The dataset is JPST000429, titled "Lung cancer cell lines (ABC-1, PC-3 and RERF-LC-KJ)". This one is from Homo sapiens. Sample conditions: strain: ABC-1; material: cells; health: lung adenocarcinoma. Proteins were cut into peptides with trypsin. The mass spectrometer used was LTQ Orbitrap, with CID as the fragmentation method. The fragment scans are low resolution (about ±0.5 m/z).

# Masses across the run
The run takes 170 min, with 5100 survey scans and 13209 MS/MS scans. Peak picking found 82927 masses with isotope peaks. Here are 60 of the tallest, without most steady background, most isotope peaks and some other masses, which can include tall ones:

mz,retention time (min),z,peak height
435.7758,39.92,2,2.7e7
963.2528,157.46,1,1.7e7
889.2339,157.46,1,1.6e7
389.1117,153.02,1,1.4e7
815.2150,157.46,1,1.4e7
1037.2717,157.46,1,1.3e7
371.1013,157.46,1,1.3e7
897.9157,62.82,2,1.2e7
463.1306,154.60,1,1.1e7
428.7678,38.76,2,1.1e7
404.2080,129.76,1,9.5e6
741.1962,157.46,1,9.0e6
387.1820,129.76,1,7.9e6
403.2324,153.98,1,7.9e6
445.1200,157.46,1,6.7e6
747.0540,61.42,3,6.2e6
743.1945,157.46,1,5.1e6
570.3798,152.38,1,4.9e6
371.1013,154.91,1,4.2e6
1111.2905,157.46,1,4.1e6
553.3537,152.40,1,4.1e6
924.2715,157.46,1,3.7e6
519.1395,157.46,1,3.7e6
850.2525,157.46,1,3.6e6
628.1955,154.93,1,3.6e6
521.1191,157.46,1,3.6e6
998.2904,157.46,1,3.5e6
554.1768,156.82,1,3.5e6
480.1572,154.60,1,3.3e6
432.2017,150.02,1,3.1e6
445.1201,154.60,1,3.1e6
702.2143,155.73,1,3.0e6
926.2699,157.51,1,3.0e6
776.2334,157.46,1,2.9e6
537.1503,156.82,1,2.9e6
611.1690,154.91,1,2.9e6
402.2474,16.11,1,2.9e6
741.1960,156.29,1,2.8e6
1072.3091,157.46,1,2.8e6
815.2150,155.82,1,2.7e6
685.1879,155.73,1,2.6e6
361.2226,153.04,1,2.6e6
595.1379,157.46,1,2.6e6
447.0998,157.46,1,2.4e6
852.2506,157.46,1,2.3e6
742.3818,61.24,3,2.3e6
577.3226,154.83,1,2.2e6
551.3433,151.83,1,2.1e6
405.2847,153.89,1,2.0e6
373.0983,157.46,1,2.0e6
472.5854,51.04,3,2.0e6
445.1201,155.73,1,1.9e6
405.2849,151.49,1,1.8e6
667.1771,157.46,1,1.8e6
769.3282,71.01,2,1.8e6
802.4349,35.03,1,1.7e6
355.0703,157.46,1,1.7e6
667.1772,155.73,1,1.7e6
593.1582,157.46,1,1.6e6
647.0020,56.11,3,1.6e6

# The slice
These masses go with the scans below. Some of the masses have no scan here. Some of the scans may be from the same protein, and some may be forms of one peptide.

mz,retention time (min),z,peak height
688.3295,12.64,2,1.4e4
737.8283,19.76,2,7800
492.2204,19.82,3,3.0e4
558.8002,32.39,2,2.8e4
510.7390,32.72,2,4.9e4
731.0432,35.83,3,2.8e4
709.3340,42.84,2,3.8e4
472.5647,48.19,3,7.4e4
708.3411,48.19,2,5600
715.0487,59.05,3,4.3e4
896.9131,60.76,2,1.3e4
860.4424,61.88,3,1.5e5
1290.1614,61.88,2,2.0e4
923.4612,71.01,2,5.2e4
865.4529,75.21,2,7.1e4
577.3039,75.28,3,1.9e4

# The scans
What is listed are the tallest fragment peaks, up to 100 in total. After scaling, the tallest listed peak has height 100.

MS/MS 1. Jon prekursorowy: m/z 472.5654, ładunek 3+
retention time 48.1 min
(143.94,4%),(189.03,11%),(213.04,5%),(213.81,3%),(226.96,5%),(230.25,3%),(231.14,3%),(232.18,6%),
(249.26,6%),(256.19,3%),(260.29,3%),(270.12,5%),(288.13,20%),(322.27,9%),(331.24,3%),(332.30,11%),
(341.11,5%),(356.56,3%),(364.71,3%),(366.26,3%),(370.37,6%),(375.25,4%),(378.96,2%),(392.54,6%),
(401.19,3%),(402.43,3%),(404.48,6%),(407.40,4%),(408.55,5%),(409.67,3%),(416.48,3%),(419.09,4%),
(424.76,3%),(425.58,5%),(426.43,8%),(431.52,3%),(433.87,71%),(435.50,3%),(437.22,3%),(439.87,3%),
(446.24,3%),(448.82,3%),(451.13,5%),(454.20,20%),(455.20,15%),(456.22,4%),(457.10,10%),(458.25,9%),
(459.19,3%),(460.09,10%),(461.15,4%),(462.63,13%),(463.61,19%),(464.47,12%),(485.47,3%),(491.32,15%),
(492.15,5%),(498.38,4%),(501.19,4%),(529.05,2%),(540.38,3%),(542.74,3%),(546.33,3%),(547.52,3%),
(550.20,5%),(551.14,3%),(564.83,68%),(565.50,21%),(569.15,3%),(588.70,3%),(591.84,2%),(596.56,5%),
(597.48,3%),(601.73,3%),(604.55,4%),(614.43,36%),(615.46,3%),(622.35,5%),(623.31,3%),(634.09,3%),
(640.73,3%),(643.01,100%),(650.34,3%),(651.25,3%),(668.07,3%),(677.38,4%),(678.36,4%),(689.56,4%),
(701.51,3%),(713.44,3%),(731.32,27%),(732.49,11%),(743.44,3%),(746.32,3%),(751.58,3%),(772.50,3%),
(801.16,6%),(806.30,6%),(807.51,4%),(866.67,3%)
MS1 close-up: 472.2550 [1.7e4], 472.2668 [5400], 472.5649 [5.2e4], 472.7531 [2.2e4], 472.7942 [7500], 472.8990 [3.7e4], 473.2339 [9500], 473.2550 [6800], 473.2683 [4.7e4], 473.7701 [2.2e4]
Ions assigned: 288.13 (y2), 401.19 (y3), 731.32 (y6), 491.32 (y8^2), 643.01 (y10^2), 564.83 (b9^2), 732.49 (y6 isotope)
Likeliest peptide: MC[+71.0371]ESYSRSLLR (probable, 85%) / something else (outside chance, 15%)

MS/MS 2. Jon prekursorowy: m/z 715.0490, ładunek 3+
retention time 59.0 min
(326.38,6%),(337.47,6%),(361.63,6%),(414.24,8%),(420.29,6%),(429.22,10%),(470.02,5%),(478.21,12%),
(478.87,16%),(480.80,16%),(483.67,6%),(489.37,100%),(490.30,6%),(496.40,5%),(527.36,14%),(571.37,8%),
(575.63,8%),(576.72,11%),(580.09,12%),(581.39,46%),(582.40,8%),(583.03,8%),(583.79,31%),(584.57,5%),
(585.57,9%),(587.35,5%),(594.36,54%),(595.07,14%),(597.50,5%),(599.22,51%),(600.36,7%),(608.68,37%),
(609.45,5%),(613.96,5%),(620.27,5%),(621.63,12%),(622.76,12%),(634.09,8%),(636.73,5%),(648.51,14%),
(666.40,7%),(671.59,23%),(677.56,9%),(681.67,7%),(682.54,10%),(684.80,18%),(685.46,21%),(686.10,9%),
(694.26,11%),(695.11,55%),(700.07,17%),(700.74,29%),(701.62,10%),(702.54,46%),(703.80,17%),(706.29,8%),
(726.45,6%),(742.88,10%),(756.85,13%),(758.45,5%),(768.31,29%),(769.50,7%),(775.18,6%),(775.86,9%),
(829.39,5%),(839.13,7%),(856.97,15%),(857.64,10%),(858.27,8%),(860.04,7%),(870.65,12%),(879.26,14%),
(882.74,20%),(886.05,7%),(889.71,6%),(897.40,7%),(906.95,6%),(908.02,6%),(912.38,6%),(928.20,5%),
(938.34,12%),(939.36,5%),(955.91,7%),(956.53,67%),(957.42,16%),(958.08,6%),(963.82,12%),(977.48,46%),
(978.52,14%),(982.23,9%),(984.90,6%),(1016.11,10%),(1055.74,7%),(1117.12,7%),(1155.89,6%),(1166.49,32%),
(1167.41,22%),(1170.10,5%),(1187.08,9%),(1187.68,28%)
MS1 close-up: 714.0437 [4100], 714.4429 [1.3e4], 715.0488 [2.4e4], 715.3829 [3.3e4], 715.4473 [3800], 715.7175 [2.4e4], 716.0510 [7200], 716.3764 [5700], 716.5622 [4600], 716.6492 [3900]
Ions assigned: 608.68 (y6), 977.48 (y10), 489.37 (y10^2), 1187.68 (y12), 594.36 (y12^2), 726.45 (b7), 956.53 (b9), 527.36 (b10^2), 1166.49 (b11), 583.79 (b11^2), 768.31 (b15^2), 938.34 (b9-H2O), 702.54 (b14-H2O^2), 414.24 (y4 or b4), 957.42 (b9 isotope), 978.52 (y10 isotope), 1167.41 (b11 isotope)
Likeliest peptide: SPQTPSQMVPLPSANPPGPLK (probable, 90%)

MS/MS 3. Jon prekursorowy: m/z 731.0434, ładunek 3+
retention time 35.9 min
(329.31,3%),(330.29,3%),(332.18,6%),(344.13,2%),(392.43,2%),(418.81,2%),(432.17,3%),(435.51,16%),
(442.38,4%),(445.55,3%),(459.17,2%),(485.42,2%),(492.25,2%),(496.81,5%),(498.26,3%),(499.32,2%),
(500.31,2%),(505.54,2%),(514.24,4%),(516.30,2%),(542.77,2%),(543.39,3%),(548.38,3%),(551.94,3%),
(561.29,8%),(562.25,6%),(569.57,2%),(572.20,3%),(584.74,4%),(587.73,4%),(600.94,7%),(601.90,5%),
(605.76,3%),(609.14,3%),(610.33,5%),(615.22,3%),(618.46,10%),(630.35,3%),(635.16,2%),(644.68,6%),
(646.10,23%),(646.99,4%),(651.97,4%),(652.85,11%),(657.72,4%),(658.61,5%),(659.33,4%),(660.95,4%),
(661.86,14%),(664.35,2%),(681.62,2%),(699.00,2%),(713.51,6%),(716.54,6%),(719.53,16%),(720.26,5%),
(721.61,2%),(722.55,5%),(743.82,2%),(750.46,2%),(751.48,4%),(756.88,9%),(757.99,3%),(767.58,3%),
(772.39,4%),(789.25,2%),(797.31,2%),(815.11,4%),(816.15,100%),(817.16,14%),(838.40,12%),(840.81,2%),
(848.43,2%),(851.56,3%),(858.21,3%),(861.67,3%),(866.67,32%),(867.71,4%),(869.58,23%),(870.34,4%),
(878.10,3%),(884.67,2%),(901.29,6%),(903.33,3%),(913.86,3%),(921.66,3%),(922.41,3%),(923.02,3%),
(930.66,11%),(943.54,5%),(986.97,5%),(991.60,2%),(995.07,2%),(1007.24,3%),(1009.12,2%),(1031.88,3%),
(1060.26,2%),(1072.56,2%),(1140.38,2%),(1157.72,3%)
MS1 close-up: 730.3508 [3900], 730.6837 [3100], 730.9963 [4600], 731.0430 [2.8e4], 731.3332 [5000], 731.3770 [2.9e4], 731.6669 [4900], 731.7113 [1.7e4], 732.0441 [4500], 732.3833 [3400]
Ions assigned: 772.39 (y7), 869.58 (y8), 435.51 (y8^2), 646.10 (y12^2), 816.15 (y15^2), 866.67 (y16^2), 930.66 (y17^2), 332.18 (b3), 561.29 (b5), 661.86 (b12^2), 652.85 (b12-H2O^2)
Likeliest peptide: MAEQTPSRPPNLPGQQGVQR (secure, 99%)

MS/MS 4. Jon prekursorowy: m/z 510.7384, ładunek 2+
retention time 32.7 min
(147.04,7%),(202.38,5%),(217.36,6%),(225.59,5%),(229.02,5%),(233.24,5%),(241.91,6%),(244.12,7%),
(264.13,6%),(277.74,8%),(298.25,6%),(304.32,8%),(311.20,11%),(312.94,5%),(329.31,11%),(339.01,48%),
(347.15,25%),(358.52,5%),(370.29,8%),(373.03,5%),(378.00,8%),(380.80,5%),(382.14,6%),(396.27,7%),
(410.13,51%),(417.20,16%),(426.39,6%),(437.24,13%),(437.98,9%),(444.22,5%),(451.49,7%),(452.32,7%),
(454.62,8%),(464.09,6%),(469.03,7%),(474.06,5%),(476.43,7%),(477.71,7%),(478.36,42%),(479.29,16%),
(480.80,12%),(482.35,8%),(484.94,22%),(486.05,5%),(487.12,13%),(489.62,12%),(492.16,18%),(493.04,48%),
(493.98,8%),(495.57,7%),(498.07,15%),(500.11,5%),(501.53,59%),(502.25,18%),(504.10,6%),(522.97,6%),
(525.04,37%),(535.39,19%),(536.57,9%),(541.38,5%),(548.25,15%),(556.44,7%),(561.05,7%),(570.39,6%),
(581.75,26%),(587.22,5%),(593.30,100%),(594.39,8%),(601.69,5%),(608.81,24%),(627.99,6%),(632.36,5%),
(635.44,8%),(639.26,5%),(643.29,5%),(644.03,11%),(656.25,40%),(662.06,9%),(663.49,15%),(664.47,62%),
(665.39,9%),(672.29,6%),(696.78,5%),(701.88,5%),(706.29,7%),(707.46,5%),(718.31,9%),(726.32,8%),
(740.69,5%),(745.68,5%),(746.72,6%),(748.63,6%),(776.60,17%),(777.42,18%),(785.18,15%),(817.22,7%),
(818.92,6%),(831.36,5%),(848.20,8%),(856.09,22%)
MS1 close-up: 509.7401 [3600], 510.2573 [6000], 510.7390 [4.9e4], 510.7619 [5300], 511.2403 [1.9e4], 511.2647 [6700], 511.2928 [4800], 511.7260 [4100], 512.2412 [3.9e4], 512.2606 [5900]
Ions assigned: 147.04 (y1), 347.15 (y3), 478.36 (y4), 593.30 (y5), 664.47 (y6), 777.42 (y7), 244.12 (b2), 656.25 (b6-H2O), 329.31 (a3 or y3-H2O), 501.53 (parent-H2O^2), 479.29 (y4 isotope), 594.39 (y5 isotope), 665.39 (y6 isotope)
Likeliest peptide: ENLADMEAK (secure, 99%)

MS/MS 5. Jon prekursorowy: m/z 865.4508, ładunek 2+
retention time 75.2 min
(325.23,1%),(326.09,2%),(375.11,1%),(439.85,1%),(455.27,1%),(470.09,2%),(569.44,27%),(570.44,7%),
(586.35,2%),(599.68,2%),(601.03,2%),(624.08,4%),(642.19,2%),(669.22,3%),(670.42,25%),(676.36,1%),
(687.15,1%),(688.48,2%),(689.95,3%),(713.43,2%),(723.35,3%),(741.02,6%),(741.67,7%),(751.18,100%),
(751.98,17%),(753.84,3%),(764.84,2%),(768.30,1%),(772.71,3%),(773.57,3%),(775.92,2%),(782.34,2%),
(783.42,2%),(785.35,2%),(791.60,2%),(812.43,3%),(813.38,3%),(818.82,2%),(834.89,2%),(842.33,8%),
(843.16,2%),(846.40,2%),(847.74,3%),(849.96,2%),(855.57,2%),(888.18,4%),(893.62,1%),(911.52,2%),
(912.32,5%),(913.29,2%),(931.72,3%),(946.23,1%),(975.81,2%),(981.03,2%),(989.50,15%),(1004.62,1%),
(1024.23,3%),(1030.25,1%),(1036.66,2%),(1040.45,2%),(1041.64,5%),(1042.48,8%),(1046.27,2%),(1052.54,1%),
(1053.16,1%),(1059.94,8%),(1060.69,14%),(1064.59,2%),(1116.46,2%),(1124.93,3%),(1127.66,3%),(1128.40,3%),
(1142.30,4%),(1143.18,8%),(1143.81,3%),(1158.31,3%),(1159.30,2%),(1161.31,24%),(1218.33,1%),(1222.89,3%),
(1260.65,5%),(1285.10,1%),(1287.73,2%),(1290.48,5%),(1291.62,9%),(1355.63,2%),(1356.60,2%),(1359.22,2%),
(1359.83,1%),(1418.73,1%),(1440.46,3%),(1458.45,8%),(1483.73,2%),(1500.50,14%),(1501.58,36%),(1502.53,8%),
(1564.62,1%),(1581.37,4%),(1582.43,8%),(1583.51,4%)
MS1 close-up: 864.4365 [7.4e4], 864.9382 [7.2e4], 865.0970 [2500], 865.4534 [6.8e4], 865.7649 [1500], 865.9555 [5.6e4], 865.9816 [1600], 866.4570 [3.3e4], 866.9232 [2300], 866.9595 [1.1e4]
Ions assigned: 569.44 (y5), 670.42 (y6), 842.33 (y8), 1260.65 (y12), 1060.69 (b10), 1161.31 (b11), 1042.48 (b10-H2O), 713.43 (a7), 989.50 (y9 or b9), 570.44 (y5 isotope), 843.16 (y8 isotope)
Likeliest peptide: LAWVGDVFTATPAEPR (probable, 90%)

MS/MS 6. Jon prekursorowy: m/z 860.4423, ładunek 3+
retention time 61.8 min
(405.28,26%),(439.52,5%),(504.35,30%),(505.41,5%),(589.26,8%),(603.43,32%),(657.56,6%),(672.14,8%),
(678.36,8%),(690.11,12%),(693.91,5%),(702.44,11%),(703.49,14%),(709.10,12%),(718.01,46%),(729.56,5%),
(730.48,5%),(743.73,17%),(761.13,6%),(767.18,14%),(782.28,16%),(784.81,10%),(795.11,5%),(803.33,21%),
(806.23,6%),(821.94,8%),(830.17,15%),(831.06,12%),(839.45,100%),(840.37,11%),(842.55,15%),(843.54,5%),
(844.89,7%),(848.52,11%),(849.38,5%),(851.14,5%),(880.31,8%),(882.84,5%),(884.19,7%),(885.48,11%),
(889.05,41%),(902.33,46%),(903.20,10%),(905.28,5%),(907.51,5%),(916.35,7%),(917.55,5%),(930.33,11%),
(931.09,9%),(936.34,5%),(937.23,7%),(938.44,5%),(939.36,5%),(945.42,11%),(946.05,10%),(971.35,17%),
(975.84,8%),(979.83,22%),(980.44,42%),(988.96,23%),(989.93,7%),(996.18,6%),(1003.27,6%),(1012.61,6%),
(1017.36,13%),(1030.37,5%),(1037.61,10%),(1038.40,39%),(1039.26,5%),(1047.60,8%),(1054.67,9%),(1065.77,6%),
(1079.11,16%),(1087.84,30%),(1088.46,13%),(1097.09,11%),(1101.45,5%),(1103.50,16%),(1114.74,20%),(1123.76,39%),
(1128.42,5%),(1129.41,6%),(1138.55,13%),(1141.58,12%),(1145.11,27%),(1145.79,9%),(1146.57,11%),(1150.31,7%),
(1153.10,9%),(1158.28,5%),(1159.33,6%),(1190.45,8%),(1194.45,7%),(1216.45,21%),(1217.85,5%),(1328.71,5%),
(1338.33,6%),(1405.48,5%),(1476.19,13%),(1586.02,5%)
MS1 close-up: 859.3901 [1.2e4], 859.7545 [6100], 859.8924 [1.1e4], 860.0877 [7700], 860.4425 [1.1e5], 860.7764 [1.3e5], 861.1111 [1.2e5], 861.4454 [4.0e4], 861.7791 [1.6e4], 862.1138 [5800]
Ions assigned: 405.28 (y3), 504.35 (y4), 603.43 (y5), 702.44 (y6), 1103.50 (y10), 718.01 (y13^2), 782.28 (y14^2), 839.45 (y15^2), 945.42 (y17^2), 996.18 (y18^2), 1123.76 (y21^2), 589.26 (b6), 690.11 (b7), 902.33 (b9), 1017.36 (b10), 1405.48 (b13), 703.49 (b13^2), 939.36 (b18^2), 988.96 (b19^2), 1038.40 (b20^2), 1087.84 (b21^2), 1138.55 (b22^2), 971.35 (y9-H2O), 1128.42 (b11-NH3), 930.33 (b18-H2O^2), 1079.11 (b21-H2O^2), 803.33 (y7 or b8), 889.05 (y16^2 or b17^2), 505.41 (y4 isotope), 903.20 (b9 isotope)
Likeliest peptide: VYAPASTLVDQPYANEGTVVVTER (secure, 99%)

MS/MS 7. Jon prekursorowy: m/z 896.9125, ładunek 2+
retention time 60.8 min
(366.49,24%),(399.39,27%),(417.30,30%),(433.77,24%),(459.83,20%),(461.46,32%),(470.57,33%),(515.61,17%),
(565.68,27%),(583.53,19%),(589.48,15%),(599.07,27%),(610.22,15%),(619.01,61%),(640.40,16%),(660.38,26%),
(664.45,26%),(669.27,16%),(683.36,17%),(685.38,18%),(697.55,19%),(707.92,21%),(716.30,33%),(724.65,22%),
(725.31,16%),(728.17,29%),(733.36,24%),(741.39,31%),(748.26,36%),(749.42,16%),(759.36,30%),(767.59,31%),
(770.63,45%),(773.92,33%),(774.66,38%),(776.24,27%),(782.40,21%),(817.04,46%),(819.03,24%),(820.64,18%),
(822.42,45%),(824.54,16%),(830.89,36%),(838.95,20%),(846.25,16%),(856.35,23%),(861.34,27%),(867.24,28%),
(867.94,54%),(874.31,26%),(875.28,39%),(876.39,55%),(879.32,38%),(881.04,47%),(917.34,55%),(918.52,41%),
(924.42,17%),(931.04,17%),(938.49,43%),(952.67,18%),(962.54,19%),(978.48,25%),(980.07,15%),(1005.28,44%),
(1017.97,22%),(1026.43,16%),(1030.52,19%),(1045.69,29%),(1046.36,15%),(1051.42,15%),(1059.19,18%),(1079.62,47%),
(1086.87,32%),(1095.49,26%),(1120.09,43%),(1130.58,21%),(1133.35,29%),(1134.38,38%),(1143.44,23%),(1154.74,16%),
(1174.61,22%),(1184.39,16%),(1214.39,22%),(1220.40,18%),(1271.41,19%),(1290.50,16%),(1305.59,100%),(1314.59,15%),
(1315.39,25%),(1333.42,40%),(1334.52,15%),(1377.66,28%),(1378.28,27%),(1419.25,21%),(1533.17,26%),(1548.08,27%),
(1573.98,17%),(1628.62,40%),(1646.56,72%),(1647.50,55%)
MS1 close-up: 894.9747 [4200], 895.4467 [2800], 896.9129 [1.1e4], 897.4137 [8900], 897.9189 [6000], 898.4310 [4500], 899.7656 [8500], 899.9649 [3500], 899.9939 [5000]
Ions assigned: 660.38 (y6), 917.34 (y8), 1305.59 (y11), 773.92 (y14^2), 619.01 (b6), 748.26 (b7), 876.39 (b8), 1005.28 (b9), 1133.35 (b10), 1333.42 (b12), 1646.56 (b15), 1315.39 (b12-H2O), 1628.62 (b15-H2O), 749.42 (b7 isotope), 918.52 (y8 isotope), 1334.52 (b12 isotope), 1647.50 (b15 isotope)
Likeliest peptide: DMVAAMEQEQAEEALK (secure, 99%)

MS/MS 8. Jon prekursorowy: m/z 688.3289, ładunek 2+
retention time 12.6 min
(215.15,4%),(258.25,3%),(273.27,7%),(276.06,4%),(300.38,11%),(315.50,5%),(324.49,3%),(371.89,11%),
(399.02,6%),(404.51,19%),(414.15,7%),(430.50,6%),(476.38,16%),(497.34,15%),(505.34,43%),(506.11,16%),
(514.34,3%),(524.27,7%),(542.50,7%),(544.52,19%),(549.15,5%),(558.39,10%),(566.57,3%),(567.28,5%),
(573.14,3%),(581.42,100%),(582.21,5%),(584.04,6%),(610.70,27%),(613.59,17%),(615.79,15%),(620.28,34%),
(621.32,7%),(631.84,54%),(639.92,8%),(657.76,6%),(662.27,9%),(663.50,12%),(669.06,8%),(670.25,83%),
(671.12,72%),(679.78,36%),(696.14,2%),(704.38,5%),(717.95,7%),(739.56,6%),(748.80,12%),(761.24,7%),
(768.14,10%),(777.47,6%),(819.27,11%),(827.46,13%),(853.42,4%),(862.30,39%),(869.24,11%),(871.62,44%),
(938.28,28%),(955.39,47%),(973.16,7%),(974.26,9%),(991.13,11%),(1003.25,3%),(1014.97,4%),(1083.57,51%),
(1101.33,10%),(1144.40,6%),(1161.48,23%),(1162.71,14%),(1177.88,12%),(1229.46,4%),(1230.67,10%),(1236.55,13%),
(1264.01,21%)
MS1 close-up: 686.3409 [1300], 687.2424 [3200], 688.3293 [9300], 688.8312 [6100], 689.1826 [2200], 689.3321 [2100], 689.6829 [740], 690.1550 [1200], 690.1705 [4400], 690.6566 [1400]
Ions assigned: 276.06 (y2), 505.34 (y4), 620.28 (y5), 862.30 (y7), 1161.48 (y10), 581.42 (y10^2), 631.84 (y11^2), 215.15 (b2), 514.34 (b5), 871.62 (b8), 1229.46 (b11), 258.25 (y2-H2O), 1144.40 (y10-NH3), 497.34 (b5-NH3), 739.56 (b7-NH3), 853.42 (b8-H2O), 955.39 (b9-NH3), 1083.57 (b10-NH3), 679.78 (parent-H2O^2), 621.32 (y5 isotope)
Likeliest peptide: ITGNQNQDTQEK (secure, 99%)

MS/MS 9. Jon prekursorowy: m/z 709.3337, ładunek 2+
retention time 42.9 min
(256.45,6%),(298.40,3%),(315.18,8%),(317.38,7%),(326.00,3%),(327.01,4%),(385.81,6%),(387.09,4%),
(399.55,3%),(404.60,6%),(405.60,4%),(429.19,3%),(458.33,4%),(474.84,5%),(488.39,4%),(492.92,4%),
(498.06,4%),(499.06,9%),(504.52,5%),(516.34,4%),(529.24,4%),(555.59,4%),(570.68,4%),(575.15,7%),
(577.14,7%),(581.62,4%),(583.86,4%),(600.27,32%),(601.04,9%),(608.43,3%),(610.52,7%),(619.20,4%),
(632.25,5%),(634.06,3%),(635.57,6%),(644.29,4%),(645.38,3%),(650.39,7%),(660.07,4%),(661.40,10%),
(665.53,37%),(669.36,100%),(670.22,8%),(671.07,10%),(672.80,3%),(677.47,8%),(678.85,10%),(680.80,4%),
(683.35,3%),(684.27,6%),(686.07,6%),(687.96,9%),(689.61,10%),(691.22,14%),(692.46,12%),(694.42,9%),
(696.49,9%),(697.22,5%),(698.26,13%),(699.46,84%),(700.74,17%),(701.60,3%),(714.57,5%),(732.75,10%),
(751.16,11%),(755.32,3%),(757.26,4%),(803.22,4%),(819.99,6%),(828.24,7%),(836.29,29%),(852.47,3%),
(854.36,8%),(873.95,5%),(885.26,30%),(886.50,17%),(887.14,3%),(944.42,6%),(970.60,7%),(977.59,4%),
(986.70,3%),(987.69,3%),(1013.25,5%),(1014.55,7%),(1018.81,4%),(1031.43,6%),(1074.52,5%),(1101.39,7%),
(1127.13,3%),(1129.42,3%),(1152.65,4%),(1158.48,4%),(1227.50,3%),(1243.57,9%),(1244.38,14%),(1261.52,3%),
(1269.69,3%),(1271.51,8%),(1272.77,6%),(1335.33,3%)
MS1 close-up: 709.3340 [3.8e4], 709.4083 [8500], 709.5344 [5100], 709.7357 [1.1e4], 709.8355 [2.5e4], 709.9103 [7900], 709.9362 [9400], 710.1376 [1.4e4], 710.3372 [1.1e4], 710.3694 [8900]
Ions assigned: -
Likeliest peptide: no peptide assigned

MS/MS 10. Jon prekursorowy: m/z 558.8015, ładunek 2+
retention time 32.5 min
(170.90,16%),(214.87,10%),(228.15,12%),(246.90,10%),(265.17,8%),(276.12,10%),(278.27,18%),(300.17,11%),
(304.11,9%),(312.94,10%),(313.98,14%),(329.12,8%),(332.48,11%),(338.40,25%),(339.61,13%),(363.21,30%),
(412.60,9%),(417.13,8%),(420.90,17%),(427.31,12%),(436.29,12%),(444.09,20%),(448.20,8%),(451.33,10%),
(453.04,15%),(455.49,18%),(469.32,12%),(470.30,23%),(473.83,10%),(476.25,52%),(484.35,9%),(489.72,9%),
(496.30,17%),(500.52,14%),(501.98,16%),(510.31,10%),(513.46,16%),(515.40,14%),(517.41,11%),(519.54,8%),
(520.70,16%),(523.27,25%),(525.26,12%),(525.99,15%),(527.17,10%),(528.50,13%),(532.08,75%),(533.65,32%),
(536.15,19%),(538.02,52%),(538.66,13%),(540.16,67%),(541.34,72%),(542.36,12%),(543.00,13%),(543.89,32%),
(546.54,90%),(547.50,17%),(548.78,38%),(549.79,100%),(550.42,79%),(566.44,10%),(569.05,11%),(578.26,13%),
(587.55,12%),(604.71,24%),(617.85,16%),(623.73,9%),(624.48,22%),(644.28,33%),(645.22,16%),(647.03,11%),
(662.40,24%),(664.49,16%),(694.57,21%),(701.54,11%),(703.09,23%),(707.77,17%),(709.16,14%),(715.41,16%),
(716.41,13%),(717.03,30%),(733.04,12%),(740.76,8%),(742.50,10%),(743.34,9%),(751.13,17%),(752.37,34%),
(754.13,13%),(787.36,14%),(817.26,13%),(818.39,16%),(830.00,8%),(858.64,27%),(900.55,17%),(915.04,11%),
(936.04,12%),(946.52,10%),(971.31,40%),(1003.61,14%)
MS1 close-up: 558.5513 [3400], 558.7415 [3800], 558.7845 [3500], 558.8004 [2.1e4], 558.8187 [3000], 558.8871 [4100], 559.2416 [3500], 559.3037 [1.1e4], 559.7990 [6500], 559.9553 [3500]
Ions assigned: 276.12 (y2), 363.21 (y3), 476.25 (y4), 817.26 (y7), 946.52 (y8), 1003.61 (y9), 300.17 (b3), 549.79 (parent-H2O^2)
Likeliest peptide: IGENVQLSEK (secure, 99%)

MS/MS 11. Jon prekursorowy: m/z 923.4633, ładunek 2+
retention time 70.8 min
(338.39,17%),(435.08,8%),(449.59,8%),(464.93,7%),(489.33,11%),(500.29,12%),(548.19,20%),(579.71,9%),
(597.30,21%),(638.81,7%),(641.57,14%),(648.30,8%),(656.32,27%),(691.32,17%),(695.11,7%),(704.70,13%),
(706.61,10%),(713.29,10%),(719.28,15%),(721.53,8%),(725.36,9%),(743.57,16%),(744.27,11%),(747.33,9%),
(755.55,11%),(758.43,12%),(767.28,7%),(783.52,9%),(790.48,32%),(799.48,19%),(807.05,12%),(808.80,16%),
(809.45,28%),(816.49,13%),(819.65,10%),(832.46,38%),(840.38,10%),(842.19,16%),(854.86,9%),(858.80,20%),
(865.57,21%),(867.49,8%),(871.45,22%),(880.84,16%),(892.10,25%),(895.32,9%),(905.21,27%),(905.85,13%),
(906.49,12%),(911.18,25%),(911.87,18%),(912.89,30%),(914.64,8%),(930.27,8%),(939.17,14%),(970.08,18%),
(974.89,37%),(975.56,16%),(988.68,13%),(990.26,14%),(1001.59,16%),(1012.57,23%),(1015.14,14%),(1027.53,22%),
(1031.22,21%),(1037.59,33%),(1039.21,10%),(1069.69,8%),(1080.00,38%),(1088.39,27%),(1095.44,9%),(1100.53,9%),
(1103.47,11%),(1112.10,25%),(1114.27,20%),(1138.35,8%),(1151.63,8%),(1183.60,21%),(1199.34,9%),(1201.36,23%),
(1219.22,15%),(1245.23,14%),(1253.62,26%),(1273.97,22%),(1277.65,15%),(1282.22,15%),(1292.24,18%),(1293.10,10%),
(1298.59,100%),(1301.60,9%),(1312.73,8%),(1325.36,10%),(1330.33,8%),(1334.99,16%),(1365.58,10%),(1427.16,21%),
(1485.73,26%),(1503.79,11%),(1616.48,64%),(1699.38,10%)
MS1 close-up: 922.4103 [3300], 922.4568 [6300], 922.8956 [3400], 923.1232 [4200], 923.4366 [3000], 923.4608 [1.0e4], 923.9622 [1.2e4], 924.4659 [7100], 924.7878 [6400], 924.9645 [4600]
Ions assigned: 871.45 (y8), 1027.53 (y10), 1298.59 (y13), 548.19 (b5), 975.56 (b10), 1103.47 (b11), 1301.60 (b13), 1485.73 (b15), 725.36 (y7-H2O), 1183.60 (b12-NH3 or y12-H2O), 914.64 (parent-H2O^2)
Likeliest peptide: ESFLAPSSGVQPTLAMPN (secure, 99%)

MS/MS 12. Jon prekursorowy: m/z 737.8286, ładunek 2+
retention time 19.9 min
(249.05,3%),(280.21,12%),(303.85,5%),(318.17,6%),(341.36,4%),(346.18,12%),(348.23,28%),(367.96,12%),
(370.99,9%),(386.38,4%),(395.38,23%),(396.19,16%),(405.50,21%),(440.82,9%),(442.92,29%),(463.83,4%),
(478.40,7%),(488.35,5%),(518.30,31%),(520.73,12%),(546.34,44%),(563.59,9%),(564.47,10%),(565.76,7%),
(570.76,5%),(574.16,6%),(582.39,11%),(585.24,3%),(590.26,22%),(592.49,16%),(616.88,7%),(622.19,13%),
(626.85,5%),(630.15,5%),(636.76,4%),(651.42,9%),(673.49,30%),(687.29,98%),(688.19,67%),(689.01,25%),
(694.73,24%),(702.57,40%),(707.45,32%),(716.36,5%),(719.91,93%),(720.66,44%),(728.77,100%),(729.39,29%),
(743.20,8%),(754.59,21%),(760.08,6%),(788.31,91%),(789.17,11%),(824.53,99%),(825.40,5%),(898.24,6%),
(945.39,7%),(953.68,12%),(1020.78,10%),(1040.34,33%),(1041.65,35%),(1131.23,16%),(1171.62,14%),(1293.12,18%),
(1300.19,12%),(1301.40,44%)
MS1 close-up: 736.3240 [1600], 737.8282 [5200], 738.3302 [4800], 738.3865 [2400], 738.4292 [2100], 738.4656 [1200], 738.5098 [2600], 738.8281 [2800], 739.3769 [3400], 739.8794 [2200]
Ions assigned: 590.26 (y5), 687.29 (y6), 824.53 (y7), 1040.34 (y9), 520.73 (y9^2), 1171.62 (y10), 303.85 (b2), 788.31 (b6), 728.77 (parent-H2O^2), 789.17 (b6 isotope), 825.40 (y7 isotope)
Likeliest peptide: C[+71.0371]EMSEHPSQTVR (probable, 90%)

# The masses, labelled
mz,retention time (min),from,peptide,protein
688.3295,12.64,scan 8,ITGNQNQDTQEK,PATJ
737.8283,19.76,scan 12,C[+71.0371]EMSEHPSQTVR,LRRFIP1
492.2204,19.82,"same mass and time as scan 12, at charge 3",C[+71.0371]EMSEHPSQTVR,LRRFIP1
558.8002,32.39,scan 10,IGENVQLSEK,MAGI3
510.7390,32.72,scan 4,ENLADMEAK,CLIP1
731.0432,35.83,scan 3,MAEQTPSRPPNLPGQQGVQR,BCL9L
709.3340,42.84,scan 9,unassigned,-
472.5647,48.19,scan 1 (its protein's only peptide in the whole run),MC[+71.0371]ESYSRSLLR,TAF3 (rests on one peptide)
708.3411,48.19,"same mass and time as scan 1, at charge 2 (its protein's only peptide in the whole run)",MC[+71.0371]ESYSRSLLR,TAF3 (rests on one peptide)
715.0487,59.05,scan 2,SPQTPSQMVPLPSANPPGPLK,BCL9L
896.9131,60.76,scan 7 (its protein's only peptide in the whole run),DMVAAMEQEQAEEALK,SECISBP2L (rests on one peptide)
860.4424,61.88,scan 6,VYAPASTLVDQPYANEGTVVVTER,DSG2
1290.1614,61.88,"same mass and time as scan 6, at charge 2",VYAPASTLVDQPYANEGTVVVTER,DSG2
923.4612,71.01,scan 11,ESFLAPSSGVQPTLAMPN,DSG2
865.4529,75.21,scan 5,LAWVGDVFTATPAEPR,-
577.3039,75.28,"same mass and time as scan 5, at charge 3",LAWVGDVFTATPAEPR,-

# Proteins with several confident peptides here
- Scans 2 and 3: 2 peptides of B-cell CLL/lymphoma 9-like protein (BCL9L, Q86UU0). These scans cover residues 954-974 and 1366-1385 of its 1499 residues.
- Scans 6 and 11: 2 peptides of Desmoglein-2 (DSG2, Q14126). These scans cover residues 967-990 and 1020-1037 of its 1118 residues.